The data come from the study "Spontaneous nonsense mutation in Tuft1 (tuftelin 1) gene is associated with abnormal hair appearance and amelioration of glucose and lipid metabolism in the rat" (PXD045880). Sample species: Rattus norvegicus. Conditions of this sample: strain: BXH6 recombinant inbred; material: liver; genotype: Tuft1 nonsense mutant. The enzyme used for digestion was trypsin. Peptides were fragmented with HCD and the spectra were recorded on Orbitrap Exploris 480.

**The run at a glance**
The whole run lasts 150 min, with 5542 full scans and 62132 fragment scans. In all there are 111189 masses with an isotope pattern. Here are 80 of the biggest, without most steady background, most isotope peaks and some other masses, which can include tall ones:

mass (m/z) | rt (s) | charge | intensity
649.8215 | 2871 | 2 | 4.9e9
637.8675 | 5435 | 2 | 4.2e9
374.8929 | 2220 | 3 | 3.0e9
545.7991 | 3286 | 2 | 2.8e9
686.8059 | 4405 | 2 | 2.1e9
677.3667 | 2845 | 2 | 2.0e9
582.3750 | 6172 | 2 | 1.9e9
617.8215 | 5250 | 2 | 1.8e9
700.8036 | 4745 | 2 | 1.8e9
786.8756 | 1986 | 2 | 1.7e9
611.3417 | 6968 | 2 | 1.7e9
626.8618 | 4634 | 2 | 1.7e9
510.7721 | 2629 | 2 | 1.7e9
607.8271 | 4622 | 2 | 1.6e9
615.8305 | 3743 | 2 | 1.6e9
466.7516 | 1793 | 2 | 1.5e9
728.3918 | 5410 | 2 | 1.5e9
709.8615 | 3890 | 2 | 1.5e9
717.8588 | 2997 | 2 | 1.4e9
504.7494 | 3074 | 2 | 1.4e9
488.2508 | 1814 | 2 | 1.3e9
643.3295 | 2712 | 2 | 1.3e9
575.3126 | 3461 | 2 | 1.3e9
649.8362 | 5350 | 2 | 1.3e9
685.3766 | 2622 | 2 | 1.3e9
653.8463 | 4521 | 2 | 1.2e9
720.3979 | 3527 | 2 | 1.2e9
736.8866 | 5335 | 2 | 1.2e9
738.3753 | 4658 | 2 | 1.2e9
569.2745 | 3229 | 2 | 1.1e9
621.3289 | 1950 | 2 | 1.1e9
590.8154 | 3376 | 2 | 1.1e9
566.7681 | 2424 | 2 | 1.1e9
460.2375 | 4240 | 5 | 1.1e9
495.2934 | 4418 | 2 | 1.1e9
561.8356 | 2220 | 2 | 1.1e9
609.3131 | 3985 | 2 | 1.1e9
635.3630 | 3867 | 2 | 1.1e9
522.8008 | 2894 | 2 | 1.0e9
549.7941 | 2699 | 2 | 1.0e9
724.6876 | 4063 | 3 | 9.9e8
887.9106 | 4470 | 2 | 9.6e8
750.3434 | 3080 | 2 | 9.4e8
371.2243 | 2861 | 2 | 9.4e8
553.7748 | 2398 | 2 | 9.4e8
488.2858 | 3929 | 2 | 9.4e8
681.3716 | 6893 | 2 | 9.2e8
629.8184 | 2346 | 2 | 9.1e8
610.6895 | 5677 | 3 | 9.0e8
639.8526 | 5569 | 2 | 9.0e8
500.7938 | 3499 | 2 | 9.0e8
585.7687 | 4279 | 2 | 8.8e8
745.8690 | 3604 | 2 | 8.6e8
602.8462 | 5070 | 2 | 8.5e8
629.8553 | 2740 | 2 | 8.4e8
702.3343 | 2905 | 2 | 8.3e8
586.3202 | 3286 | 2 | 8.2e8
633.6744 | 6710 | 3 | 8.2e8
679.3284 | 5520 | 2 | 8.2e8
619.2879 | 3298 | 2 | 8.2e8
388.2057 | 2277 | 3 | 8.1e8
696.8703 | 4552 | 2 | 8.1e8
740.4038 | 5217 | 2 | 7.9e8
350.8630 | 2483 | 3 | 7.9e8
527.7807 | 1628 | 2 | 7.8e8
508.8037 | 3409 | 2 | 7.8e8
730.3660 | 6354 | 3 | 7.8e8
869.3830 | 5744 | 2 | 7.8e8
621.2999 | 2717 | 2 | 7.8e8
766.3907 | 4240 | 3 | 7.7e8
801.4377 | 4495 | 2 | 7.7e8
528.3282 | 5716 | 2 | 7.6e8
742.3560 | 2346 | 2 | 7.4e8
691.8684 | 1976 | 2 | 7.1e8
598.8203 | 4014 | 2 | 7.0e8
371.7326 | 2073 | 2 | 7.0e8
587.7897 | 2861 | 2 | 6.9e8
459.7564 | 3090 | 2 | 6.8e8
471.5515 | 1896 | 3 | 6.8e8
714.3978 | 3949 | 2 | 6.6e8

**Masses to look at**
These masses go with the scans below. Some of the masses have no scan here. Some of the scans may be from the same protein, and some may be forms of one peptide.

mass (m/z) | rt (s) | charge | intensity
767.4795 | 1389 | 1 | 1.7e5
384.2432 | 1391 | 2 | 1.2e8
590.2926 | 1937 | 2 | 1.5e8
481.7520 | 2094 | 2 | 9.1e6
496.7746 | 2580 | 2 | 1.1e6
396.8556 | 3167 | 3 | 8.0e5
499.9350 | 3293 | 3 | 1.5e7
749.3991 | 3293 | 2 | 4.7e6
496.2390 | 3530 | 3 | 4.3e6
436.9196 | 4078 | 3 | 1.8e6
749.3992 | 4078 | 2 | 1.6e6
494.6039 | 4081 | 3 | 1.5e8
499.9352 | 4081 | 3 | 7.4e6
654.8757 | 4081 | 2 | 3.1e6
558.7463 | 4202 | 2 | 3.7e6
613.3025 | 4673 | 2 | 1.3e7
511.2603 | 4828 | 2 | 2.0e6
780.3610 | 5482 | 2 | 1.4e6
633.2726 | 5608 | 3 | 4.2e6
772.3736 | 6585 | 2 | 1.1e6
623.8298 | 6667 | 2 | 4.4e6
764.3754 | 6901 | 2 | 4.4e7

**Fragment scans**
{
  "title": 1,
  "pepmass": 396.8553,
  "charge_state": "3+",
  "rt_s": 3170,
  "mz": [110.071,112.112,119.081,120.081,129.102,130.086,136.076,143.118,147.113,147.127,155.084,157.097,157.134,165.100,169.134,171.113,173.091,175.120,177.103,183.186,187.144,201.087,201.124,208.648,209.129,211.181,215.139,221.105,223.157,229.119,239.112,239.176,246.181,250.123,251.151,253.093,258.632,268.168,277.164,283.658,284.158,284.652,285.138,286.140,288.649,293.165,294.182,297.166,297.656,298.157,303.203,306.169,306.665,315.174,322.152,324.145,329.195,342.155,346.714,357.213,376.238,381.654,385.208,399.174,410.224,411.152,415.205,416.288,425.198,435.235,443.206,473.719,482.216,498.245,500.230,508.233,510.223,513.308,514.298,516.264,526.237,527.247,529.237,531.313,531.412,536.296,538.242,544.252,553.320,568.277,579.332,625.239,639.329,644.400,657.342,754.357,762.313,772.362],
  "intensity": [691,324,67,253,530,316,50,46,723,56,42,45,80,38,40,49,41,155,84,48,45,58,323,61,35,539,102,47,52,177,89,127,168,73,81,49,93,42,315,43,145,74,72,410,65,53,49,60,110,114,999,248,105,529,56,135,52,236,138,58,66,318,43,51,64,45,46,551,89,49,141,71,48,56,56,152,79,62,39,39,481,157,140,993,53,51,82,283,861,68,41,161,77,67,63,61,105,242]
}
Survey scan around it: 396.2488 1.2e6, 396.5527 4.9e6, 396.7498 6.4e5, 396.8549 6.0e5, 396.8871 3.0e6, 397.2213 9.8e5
Putative peptide: LEALHDVC(mmts)SR
Confidence: 0.90
Could also be: nothing close
Fragment matches: 175.120: y1, 411.152: y3, 510.223: y4, 625.239: y5, 762.313: y6, 381.654: y6^2, 473.719: y8^2, 538.242: y9^2, 529.237: y9-H2O^2, 215.139: a2, 110.071: imm(H)
Likely interfering peptide: GFHTTIDIGVK [z=3] - 147.113: y1, 246.181: y2, 303.203: y3, 416.288: y4, 443.206: b4, 544.252: b5, 644.400: y6, 657.342: b6

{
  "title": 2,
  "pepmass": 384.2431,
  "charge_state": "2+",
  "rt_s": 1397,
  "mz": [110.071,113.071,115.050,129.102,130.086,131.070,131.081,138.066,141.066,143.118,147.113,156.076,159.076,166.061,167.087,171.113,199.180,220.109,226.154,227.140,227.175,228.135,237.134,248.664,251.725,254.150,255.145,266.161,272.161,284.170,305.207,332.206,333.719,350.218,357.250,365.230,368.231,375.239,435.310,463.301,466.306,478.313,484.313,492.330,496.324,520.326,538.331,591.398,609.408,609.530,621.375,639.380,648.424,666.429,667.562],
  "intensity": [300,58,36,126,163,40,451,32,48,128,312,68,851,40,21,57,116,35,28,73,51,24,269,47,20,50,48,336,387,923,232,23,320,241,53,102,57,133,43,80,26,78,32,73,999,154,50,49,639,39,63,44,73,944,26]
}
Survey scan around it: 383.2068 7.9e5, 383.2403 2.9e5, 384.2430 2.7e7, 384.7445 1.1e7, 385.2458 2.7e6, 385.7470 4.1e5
Putative peptide: TGLIVHK
Confidence: 0.95
Could also be: nothing close
Fragment matches: 147.113: y1, 284.170: y2, 496.324: y4, 248.664: y4^2, 609.408: y5, 305.207: y5^2, 666.429: y6, 333.719: y6^2, 159.076: b2, 272.161: b3, 484.313: b5, 621.375: b6, 129.102: y1-H2O, 130.086: y1-NH3, 266.161: y2-H2O, 365.230: y3-H2O, 478.313: y4-H2O, 141.066: b2-H2O, 254.150: b3-H2O, 466.306: b5-H2O, 131.081: a2, 375.239: precursor-H2O^2, 143.118: GL-CO internal, 171.113: GL internal, 199.180: LI-CO internal, 227.175: LI internal, 237.134: VH internal, 350.218: IVH internal, 463.301: LIVH internal, 110.071: imm(H)

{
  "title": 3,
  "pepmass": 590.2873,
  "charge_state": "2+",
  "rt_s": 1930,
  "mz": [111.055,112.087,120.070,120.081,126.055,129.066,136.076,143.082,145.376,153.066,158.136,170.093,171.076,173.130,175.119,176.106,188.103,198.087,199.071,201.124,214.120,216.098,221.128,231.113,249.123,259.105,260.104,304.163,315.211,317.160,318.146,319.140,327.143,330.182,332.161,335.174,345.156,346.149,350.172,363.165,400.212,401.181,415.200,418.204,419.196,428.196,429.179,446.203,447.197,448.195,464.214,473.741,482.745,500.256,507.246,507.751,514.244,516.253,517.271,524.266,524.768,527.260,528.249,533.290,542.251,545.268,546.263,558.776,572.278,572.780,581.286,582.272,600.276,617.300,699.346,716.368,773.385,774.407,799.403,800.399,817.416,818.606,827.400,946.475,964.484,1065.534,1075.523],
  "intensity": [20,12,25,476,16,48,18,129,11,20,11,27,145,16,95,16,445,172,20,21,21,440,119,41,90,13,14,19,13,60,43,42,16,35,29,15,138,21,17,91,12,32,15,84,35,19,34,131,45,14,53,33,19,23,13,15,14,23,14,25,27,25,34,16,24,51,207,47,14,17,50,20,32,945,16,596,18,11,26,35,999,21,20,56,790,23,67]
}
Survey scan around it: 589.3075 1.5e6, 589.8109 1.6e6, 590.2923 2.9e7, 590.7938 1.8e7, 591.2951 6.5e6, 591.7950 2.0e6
Putative peptide: NTFTVAQNER
Confidence: 0.90
Could also be: nothing close
Fragment matches: 175.119: y1, 304.163: y2, 418.204: y3, 546.263: y4, 617.300: y5, 716.368: y6, 817.416: y7, 964.484: y8, 482.745: y8^2, 1065.534: y9, 216.098: b2, 363.165: b3, 464.214: b4, 401.181: y3-NH3, 528.249: y4-H2O, 600.276: y5-NH3, 699.346: y6-NH3, 350.172: y6-NH3^2, 799.403: y7-H2O, 946.475: y8-H2O, 473.741: y8-H2O^2, 524.266: y9-H2O^2, 198.087: b2-H2O, 199.071: b2-NH3, 345.156: b3-H2O, 446.203: b4-H2O, 545.268: b5-H2O, 188.103: a2, 335.174: a3, 581.286: precursor-H2O^2, 173.130: TV-CO internal, 201.124: TV internal, 221.128: TF-CO internal, 231.113: TF-H2O internal, 249.123: TF internal, 112.087: imm(R-NH3), 120.081: imm(F), 524.768: y9-H2O^2 iso1

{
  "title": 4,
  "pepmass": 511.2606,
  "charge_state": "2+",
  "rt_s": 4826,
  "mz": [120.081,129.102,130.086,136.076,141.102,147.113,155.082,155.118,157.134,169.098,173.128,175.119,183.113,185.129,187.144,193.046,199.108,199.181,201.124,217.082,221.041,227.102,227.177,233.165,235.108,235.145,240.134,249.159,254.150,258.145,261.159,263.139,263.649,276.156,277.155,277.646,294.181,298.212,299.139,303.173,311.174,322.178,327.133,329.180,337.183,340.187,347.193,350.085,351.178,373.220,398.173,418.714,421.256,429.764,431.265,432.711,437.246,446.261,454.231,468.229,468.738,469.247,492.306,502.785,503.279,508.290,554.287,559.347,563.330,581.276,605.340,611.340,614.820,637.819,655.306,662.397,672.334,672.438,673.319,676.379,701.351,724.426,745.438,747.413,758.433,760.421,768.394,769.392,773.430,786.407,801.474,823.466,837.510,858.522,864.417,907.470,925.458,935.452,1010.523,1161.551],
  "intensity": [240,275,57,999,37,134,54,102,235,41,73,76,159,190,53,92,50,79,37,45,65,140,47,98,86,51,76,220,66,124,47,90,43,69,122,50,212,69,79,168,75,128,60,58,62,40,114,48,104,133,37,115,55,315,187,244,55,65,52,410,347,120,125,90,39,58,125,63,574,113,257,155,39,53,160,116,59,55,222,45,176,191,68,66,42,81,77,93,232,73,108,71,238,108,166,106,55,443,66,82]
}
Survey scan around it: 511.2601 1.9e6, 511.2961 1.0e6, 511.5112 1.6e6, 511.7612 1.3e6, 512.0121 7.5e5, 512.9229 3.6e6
Putative peptide: AC(mmts)ELLAIDK
Confidence: 0.85
Could also be: something else, probability 0.15
Fragment matches: 147.113: y1, 446.261: y4, 559.347: y5, 672.438: y6, 801.474: y7, 221.041: b2, 350.085: b3, 129.102: y1-H2O, 130.086: y1-NH3, 193.046: a2
Likely interfering peptide: ALLLSTYIK [z=2] - 185.129: b2, 298.212: b3, 611.340: y5, 724.426: y6, 837.510: y7

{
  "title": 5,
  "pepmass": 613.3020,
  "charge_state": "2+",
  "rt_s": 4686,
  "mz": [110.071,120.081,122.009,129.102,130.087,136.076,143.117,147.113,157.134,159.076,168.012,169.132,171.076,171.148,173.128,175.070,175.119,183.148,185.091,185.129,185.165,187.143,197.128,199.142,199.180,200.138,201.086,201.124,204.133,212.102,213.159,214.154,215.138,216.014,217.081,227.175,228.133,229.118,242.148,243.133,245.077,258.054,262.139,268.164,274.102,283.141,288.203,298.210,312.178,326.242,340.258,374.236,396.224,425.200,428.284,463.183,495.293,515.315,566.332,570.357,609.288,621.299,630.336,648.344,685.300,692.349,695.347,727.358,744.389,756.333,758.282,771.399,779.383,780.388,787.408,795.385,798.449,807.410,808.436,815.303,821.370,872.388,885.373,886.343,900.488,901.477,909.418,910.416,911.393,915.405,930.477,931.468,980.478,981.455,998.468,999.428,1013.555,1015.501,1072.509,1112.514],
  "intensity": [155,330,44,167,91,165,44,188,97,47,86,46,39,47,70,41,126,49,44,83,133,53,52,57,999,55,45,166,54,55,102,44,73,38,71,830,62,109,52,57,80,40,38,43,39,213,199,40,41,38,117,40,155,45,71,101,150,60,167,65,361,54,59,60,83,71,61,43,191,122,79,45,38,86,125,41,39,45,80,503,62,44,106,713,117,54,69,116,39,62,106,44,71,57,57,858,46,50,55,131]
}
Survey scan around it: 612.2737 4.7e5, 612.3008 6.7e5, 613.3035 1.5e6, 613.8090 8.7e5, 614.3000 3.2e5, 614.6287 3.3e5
Putative peptide: ILLAGC(mmts)PSYDK
Confidence: 0.99
Could also be: nothing close
Fragment matches: 147.113: y1, 262.139: y2, 425.200: y3, 609.288: y5, 758.282: y6, 815.303: y7, 886.343: y8, 999.428: y9, 1112.514: y10, 227.175: b2, 340.258: b3, 129.102: y1-H2O, 130.087: y1-NH3, 199.180: a2, 157.134: LA-CO internal, 185.091: PS internal, 185.129: LA internal, 242.148: LAG internal, 298.210: LLA internal, 463.183: PSYD internal, 136.076: imm(Y)

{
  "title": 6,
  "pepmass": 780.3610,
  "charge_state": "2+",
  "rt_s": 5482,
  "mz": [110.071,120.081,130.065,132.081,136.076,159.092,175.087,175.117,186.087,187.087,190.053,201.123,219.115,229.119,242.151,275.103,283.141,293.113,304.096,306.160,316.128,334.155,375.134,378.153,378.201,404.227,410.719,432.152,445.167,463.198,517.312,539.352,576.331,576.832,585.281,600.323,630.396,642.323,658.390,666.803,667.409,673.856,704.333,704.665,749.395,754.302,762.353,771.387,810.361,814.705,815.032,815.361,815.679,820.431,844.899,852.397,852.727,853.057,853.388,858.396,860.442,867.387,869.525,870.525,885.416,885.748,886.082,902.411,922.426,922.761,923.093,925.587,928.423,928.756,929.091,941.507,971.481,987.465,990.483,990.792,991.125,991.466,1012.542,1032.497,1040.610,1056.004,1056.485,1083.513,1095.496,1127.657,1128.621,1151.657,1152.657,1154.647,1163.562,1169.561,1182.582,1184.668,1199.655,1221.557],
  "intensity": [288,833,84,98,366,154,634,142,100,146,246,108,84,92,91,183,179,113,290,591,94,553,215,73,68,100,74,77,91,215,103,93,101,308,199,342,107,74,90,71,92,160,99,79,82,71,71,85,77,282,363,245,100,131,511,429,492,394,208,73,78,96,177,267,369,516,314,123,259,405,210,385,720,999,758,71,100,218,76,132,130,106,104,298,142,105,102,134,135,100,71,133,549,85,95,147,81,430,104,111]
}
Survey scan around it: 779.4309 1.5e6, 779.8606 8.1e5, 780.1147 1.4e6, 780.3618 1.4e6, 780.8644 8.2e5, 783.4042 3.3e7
Putative peptide: MVM(ox)VFDM(ox)EGLSLR
Confidence: 0.60
Could also be: M(ox)VMVFDM(ox)EGLSLR, probability 0.20; something else, probability 0.20
Fragment matches, assuming the first: 175.117: y1, 1083.513: y9, 1182.582: y10, 378.153: b3, 120.081: imm(F)

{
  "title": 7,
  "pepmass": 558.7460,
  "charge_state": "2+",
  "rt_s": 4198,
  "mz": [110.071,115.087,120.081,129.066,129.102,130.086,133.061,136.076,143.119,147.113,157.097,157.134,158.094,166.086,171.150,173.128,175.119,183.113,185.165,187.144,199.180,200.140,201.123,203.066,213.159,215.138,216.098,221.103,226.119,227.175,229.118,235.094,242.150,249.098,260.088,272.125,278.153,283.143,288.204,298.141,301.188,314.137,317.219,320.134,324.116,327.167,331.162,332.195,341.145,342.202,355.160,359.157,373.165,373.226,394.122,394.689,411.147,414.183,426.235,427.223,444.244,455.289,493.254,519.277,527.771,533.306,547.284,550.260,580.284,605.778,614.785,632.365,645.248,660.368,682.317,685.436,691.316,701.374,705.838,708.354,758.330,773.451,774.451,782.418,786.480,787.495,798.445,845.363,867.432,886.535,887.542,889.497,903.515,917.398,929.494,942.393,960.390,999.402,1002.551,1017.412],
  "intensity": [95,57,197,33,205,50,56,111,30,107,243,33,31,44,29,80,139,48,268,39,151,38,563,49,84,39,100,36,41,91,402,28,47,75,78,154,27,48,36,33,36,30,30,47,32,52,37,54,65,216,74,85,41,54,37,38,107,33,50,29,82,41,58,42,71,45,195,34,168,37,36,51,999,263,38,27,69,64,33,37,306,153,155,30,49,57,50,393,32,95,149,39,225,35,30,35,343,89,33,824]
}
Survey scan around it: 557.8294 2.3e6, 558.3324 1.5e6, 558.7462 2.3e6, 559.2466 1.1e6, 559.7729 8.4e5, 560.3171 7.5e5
Putative peptide: VGDSLSFSC(mmts)R
Confidence: 0.99
Could also be: nothing close
Fragment matches: 175.119: y1, 324.116: y2, 411.147: y3, 645.248: y5, 758.330: y6, 845.363: y7, 960.390: y8, 1017.412: y9, 157.097: b2, 272.125: b3, 359.157: b4, 158.094: y1-NH3, 394.122: y3-NH3, 414.183: y7-H2O^2, 999.402: y9-H2O, 341.145: b4-H2O, 129.102: a2, 331.162: a4, 173.128: SL-CO internal, 183.113: SL-H2O internal, 201.123: SL internal, 203.066: DS internal, 260.088: GDS internal, 120.081: imm(F)

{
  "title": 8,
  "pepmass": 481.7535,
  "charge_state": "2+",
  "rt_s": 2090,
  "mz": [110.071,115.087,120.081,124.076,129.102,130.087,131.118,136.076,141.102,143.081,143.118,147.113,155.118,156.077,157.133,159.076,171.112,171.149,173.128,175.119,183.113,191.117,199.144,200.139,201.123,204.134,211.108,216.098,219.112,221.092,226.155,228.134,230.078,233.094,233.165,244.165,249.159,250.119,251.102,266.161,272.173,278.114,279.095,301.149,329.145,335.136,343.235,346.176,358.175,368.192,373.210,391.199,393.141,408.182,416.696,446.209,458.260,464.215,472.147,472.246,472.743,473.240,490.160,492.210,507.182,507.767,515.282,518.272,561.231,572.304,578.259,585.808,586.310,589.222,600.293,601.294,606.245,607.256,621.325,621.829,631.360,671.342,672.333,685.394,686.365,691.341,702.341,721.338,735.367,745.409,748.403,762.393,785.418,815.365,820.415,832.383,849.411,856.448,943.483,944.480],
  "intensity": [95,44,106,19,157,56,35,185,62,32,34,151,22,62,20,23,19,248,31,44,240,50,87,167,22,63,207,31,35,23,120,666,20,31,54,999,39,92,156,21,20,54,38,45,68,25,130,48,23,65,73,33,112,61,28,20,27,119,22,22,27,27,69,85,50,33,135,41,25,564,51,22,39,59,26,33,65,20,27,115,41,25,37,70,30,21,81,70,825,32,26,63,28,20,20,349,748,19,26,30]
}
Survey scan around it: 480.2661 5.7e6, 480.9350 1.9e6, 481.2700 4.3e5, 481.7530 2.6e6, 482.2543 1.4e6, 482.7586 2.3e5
Putative peptide: INYGGDVPK
Confidence: 0.99
Could also be: nothing close
Fragment matches: 147.113: y1, 244.165: y2, 343.235: y3, 458.260: y4, 515.282: y5, 572.304: y6, 735.367: y7, 849.411: y8, 228.134: b2, 391.199: b3, 129.102: y1-H2O, 130.087: y1-NH3, 226.155: y2-H2O, 832.383: y8-NH3, 416.696: y8-NH3^2, 211.108: b2-NH3, 200.139: a2, 472.743: precursor-H2O^2, 473.240: precursor-NH3^2, 221.092: YG internal, 230.078: GGD internal, 250.119: NY-CO internal, 278.114: NY internal, 329.145: GGDV internal, 335.136: NYG internal, 393.141: YGGD internal, 136.076: imm(Y)

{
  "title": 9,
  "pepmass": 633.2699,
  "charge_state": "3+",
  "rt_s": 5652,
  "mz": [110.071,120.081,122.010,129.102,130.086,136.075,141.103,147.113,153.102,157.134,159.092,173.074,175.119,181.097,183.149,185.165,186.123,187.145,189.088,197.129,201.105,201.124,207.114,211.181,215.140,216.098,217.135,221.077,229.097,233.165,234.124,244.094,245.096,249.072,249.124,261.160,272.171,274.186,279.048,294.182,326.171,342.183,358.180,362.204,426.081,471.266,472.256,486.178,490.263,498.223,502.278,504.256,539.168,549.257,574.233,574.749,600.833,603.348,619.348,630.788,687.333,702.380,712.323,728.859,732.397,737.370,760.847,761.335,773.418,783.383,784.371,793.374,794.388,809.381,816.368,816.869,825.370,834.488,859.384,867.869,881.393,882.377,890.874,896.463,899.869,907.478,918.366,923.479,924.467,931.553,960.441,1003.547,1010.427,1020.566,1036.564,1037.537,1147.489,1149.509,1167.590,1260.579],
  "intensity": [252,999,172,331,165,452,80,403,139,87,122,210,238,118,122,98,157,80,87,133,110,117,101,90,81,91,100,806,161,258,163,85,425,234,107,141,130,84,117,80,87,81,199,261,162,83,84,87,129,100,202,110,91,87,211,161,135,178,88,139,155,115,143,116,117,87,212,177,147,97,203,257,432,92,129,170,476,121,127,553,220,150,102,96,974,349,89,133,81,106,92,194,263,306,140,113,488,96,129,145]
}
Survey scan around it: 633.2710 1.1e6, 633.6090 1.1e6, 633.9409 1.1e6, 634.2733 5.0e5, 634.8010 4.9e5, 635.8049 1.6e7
Putative peptide: VC(mmts)EM(ox)LLHEC(mmts)ELQSQK
Confidence: 0.99
Could also be: nothing close
Fragment matches: 147.113: y1, 362.204: y3, 490.263: y4, 603.348: y5, 732.397: y6, 881.393: y7, 1010.427: y8, 1147.489: y9, 1260.579: y10, 630.788: y10^2, 687.333: y11^2, 760.847: y12^2, 825.370: y13^2, 899.869: y14^2, 249.072: b2, 129.102: y1-H2O, 130.086: y1-NH3, 472.256: y4-H2O, 358.180: y6-NH3^2, 793.374: y13-CH4SO^2, 816.368: y13-H2O^2, 816.869: y13-NH3^2, 867.869: y14-CH4SO^2, 890.874: y14-H2O^2, 574.233: b5-CH4SO, 221.077: a2, 426.081: C(mmts)EM(ox) internal, 539.168: C(mmts)EM(ox)L internal, 110.071: imm(H)

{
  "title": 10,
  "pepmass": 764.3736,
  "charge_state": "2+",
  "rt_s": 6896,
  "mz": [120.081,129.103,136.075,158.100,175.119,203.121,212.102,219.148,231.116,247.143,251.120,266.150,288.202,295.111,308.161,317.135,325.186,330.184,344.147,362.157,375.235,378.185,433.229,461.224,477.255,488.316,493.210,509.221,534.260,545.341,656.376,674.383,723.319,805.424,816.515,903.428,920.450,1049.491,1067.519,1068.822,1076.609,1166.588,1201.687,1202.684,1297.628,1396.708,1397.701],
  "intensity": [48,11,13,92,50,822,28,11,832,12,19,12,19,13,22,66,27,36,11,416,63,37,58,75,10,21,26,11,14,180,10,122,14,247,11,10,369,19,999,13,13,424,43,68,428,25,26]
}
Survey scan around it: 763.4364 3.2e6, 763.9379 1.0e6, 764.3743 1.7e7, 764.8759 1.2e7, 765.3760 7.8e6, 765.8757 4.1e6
Putative peptide: MVMVFDMEGLSLR
Confidence: 0.99
Could also be: nothing close
Fragment matches: 175.119: y1, 288.202: y2, 375.235: y3, 488.316: y4, 545.341: y5, 674.383: y6, 805.424: y7, 920.450: y8, 1067.519: y9, 534.260: y9^2, 1166.588: y10, 1297.628: y11, 1396.708: y12, 231.116: b2, 362.157: b3, 461.224: b4, 723.319: b6, 656.376: y6-H2O, 903.428: y8-NH3, 344.147: b3-H2O, 203.121: a2, 433.229: a4, 219.148: VF-CO internal, 247.143: VF internal, 330.184: VMV internal, 378.185: MVF internal, 477.255: VMVF internal, 493.210: MVFD internal, 120.081: imm(F), 1397.701: y12 iso1

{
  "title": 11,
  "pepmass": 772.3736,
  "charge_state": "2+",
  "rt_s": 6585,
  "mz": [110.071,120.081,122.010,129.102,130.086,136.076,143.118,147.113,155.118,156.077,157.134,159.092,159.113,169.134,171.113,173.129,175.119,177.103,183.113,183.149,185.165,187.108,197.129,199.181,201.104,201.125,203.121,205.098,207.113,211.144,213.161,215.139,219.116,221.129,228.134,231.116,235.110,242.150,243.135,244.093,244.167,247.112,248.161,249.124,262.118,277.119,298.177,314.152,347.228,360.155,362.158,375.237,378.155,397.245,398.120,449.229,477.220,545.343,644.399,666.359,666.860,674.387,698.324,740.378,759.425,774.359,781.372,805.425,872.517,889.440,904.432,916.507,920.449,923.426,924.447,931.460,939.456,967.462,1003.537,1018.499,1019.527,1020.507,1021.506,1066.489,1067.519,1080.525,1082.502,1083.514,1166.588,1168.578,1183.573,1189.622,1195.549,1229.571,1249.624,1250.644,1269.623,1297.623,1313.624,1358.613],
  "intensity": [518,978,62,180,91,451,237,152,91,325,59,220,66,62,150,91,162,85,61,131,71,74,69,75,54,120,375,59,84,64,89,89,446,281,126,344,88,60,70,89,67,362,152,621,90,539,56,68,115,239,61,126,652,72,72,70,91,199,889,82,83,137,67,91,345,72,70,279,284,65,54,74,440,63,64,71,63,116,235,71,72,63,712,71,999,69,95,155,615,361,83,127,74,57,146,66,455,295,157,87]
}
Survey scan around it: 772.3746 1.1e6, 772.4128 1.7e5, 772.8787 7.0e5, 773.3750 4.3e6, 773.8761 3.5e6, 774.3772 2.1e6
Against scan 10, this peptide measures about 16.00 Da heavier. Shared peaks include that scan's y3, y5, y6, y7, y8, y9, y10 and y11. Shifted by that mass: scan 10's b2 to 247.112, b3 to 378.155, b4 to 477.220.
Putative peptide: M(ox)VMVFDMEGLSLR
Confidence: 0.65
Could also be: MVM(ox)VFDMEGLSLR, probability 0.35
Fragment matches, assuming the first: 175.119: y1, 375.237: y3, 545.343: y5, 674.387: y6, 805.425: y7, 920.449: y8, 1067.519: y9, 1166.588: y10, 1297.623: y11, 247.112: b2, 378.155: b3, 477.220: b4, 183.113: b2-CH4SO, 314.152: b3-CH4SO, 219.116: a2, 449.229: a4, 120.081: imm(F)

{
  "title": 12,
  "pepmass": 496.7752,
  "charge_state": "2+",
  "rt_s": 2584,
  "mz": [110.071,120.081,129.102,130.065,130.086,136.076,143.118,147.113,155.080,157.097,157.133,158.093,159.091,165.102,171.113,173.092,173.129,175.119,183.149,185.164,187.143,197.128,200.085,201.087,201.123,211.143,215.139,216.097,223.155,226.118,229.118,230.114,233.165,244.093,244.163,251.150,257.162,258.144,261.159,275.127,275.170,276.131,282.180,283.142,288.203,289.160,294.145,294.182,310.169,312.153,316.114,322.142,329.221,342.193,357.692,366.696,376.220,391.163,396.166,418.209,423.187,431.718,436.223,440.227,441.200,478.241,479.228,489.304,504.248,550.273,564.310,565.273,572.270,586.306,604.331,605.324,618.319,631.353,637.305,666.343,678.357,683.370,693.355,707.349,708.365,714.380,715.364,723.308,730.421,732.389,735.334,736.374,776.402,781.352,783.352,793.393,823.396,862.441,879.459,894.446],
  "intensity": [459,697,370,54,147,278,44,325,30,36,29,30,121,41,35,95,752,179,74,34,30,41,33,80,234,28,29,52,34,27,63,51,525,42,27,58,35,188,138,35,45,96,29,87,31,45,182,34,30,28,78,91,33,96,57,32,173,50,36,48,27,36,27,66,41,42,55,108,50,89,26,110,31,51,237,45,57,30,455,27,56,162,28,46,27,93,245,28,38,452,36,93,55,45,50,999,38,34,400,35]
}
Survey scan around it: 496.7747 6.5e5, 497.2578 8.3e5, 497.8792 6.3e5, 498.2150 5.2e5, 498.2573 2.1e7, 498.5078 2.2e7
Putative peptide: IFQDITQK
Confidence: 0.99
Could also be: nothing close
Fragment matches: 147.113: y1, 275.170: y2, 376.220: y3, 489.304: y4, 604.331: y5, 732.389: y6, 366.696: y6^2, 879.459: y7, 440.227: y7^2, 261.159: b2, 504.248: b4, 129.102: y1-H2O, 130.086: y1-NH3, 257.162: y2-H2O, 258.144: y2-NH3, 714.380: y6-H2O, 715.364: y6-NH3, 357.692: y6-H2O^2, 862.441: y7-NH3, 431.718: y7-NH3^2, 233.165: a2, 391.163: FQD internal, 120.081: imm(F)

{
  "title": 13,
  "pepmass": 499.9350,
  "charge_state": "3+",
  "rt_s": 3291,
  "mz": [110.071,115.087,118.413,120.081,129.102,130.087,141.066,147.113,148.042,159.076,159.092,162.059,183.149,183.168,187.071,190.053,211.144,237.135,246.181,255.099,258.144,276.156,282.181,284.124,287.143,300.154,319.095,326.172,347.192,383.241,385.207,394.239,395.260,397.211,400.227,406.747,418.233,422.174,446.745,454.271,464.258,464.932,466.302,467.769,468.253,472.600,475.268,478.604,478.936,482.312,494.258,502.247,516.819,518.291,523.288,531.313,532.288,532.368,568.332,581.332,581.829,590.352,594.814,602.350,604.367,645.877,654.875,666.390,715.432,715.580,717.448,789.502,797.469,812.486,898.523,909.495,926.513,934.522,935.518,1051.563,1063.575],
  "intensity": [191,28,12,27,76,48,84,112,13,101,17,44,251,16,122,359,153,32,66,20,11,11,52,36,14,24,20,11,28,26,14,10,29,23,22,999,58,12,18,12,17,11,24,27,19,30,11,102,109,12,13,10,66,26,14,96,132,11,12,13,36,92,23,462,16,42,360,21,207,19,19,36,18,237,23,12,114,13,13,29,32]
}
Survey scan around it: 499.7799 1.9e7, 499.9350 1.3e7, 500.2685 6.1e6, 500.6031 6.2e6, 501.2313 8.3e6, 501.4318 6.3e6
Putative peptide: (ac)-M(ox)EFSRPPLVHVK
Confidence: 0.99
Could also be: nothing close
Fragment matches: 147.113: y1, 246.181: y2, 383.241: y3, 482.312: y4, 789.502: y7, 395.260: y7^2, 516.819: y9^2, 590.352: y10^2, 654.875: y11^2, 190.053: b1, 319.095: b2, 129.102: y1-H2O, 130.087: y1-NH3, 581.829: y10-NH3^2, 645.877: y11-H2O^2, 255.099: b2-CH4SO, 1051.563: b9-CH4SO, 162.059: a1, 478.604: precursor-CH4SO^3, 494.258: precursor-NH3^3, 110.071: imm(H), 120.081: imm(F), 478.936: precursor-CH4SO^3 iso1
Likely interfering peptide: ADPLALAAEK [z=2] - 187.071: b2, 276.156: y2, 284.124: b3, 347.192: y3, 397.211: b4, 418.233: y4, 531.313: y5, 581.332: b6, 602.350: y6, 715.432: y7, 812.486: y8

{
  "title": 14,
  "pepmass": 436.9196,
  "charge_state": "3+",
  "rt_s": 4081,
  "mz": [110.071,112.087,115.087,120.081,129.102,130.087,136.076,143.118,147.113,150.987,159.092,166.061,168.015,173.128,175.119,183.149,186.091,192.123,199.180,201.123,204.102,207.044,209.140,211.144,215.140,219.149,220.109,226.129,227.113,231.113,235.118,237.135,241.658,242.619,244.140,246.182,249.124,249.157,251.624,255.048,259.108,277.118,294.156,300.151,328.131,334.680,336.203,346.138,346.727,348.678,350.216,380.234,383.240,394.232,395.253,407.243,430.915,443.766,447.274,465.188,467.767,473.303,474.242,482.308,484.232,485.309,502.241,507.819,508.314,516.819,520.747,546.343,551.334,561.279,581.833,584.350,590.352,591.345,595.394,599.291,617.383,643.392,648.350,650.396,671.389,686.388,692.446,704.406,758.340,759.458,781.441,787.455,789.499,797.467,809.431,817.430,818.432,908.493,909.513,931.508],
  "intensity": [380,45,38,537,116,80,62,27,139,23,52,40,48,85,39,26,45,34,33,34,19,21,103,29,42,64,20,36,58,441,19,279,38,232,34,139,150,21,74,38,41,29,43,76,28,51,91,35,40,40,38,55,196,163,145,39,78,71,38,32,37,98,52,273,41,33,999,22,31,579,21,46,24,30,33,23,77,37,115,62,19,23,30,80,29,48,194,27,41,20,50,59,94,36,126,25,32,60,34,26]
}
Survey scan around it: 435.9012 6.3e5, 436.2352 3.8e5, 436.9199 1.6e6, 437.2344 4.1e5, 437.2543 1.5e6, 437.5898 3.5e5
Against scan 13, the neutral mass is about 189.05 Da lighter. Shared peaks include that scan's y1, y2, y3, y4, y7, y7^2, y9^2 and y10^2.
Putative peptide: EFSRPPLVHVK
Confidence: 0.99
Could also be: nothing close
Fragment matches: 147.113: y1, 246.182: y2, 383.240: y3, 192.123: y3^2, 482.308: y4, 241.658: y4^2, 595.394: y5, 692.446: y6, 346.727: y6^2, 789.499: y7, 395.253: y7^2, 473.303: y8^2, 516.819: y9^2, 590.352: y10^2, 277.118: b2, 129.102: y1-H2O, 130.087: y1-NH3, 507.819: y9-H2O^2, 259.108: b2-H2O, 346.138: b3-H2O, 502.241: b4-H2O, 251.624: b4-H2O^2, 599.291: b5-H2O, 300.151: b5-H2O^2, 348.678: b6-H2O^2, 809.431: b7-H2O, 908.493: b8-H2O, 249.124: a2, 430.915: precursor-H2O^3, 183.149: PL-CO internal, 209.140: VH-CO internal, 211.144: PL internal, 226.129: SR-H2O internal, 237.135: VH internal, 244.140: SR internal, 336.203: VHV internal, 350.216: LVH internal, 447.274: PLVH internal, 546.343: PLVHV internal, 643.392: PPLVHV internal, 110.071: imm(H), 112.087: imm(R-NH3), 120.081: imm(F)

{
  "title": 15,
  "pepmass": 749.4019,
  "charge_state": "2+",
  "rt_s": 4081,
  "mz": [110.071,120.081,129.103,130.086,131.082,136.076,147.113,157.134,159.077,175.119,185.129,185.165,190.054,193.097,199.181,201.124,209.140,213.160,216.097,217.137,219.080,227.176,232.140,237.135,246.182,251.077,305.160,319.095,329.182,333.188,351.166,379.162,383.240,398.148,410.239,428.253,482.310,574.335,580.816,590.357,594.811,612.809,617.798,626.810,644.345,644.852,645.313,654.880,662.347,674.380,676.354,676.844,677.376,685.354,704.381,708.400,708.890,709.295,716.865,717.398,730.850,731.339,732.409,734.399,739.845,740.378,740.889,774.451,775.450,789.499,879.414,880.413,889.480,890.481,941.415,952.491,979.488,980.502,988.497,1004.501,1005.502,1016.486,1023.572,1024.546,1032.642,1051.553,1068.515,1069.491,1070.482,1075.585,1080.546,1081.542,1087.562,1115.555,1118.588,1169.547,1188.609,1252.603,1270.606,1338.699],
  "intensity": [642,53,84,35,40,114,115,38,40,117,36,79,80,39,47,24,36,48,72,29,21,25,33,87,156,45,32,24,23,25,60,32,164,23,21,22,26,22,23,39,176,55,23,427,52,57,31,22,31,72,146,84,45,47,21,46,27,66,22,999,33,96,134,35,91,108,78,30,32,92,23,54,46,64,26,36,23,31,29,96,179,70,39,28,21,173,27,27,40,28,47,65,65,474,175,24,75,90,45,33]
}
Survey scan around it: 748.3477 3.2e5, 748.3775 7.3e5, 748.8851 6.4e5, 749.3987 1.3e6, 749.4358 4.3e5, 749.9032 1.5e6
The same neutral mass as scan 13, at another charge, but 13 min later. Shared peaks include scan 13's b2, y1, y2, y3, y4, y7, y10^2 and y11^2.
Putative peptide: (ac)-M(ox)EFSRPPLVHVK
Confidence: 0.99
Could also be: nothing close
Fragment matches: 147.113: y1, 246.182: y2, 383.240: y3, 482.310: y4, 789.499: y7, 1032.642: y9, 590.357: y10^2, 654.880: y11^2, 190.054: b1, 319.095: b2, 709.295: b5, 1016.486: b8, 1115.555: b9, 1252.603: b10, 626.810: b10^2, 676.354: b11^2, 129.103: y1-H2O, 130.086: y1-NH3, 952.491: b8-CH4SO, 1051.553: b9-CH4SO, 617.798: b10-H2O^2, 988.497: a8, 1087.562: a9, 717.398: precursor-CH4SO^2, 740.889: precursor-NH3^2, 110.071: imm(H), 120.081: imm(F)

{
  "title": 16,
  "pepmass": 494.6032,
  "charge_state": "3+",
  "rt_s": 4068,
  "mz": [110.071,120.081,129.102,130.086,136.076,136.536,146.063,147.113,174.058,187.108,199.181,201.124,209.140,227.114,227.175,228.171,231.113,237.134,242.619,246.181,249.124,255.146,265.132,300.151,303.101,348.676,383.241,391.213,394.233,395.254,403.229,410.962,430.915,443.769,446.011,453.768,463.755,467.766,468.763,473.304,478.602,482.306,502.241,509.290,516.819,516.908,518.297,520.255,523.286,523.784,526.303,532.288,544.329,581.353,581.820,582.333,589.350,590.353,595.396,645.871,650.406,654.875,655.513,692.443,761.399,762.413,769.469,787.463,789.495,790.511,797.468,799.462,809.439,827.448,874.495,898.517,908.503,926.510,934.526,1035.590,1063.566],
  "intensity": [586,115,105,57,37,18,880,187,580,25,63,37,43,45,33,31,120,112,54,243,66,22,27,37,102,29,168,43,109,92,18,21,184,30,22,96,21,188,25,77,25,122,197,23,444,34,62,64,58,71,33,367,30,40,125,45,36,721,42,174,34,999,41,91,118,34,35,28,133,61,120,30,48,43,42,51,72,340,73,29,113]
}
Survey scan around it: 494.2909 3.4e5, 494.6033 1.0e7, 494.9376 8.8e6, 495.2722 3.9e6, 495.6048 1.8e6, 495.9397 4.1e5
Relative to scan 13, the neutral mass is about 16.00 Da lighter. Recurring here: that scan's y2, y3, y4, y7, y7^2, y9^2, y10^2 and y11^2. Shifted by that mass: scan 13's b1 to 174.058, b2 to 303.101.
Putative peptide: (ac)-MEFSRPPLVHVK
Confidence: 0.99
Could also be: nothing close
Fragment matches: 147.113: y1, 246.181: y2, 383.241: y3, 482.306: y4, 595.396: y5, 692.443: y6, 789.495: y7, 395.254: y7^2, 473.304: y8^2, 516.819: y9^2, 590.353: y10^2, 654.875: y11^2, 174.058: b1, 303.101: b2, 129.102: y1-H2O, 130.086: y1-NH3, 228.171: y2-H2O, 581.353: y10-H2O^2, 645.871: y11-H2O^2, 146.063: a1, 209.140: VH-CO internal, 237.134: VH internal, 520.255: EFSR internal, 110.071: imm(H), 120.081: imm(F)

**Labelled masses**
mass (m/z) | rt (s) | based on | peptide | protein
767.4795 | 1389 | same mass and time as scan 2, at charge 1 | TGLIVHK | Hoga1
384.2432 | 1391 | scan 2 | TGLIVHK | Hoga1
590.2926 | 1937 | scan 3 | NTFTVAQNER | Sult1a1
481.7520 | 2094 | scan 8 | INYGGDVPK | Sec14l4
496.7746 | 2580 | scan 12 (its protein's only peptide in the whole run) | IFQDITQK | Cndp1 (rests on one peptide)
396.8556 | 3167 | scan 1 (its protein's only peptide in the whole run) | LEALHDVC(mmts)SR | Sh3bp1 (rests on one peptide)
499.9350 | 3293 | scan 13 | (ac)-M(ox)EFSRPPLVHVK | Sult1a1
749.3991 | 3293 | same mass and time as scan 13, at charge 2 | (ac)-M(ox)EFSRPPLVHVK | Sult1a1
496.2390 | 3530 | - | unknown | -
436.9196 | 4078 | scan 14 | EFSRPPLVHVK | Sult1a1
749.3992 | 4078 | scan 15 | (ac)-M(ox)EFSRPPLVHVK | Sult1a1
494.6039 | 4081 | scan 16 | (ac)-MEFSRPPLVHVK | Sult1a1
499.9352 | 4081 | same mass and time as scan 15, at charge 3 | (ac)-M(ox)EFSRPPLVHVK | Sult1a1
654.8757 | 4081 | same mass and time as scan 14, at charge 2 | EFSRPPLVHVK | Sult1a1
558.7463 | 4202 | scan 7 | VGDSLSFSC(mmts)R | Cfh
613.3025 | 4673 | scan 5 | ILLAGC(mmts)PSYDK | Gne
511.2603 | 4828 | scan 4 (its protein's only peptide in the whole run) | AC(mmts)ELLAIDK | Dffa (rests on one peptide)
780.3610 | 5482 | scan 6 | MVM(ox)VFDM(ox)EGLSLR (uncertain) | Sec14l4, if the peptide is right
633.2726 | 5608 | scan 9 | VC(mmts)EM(ox)LLHEC(mmts)ELQSQK | Sec14l4
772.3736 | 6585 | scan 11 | M(ox)VMVFDMEGLSLR (site uncertain) | Sec14l4
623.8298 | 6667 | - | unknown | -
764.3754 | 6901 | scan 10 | MVMVFDMEGLSLR | Sec14l4

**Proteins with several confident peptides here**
- Scans 3, 13, 14, 15 and 16: 3 peptides of Sulfotransferase 1A1 (Sult1a1, P17988). These scans cover residues 1-12 and 262-271 of its 291 residues.
- Scans 8, 9, 10 and 11: 3 peptides of SEC14-like lipid binding 4 (Sec14l4, D3ZUU8). These scans cover residues 127-141, 149-161 and 258-266 of its 412 residues. Scan 6 may belong here too.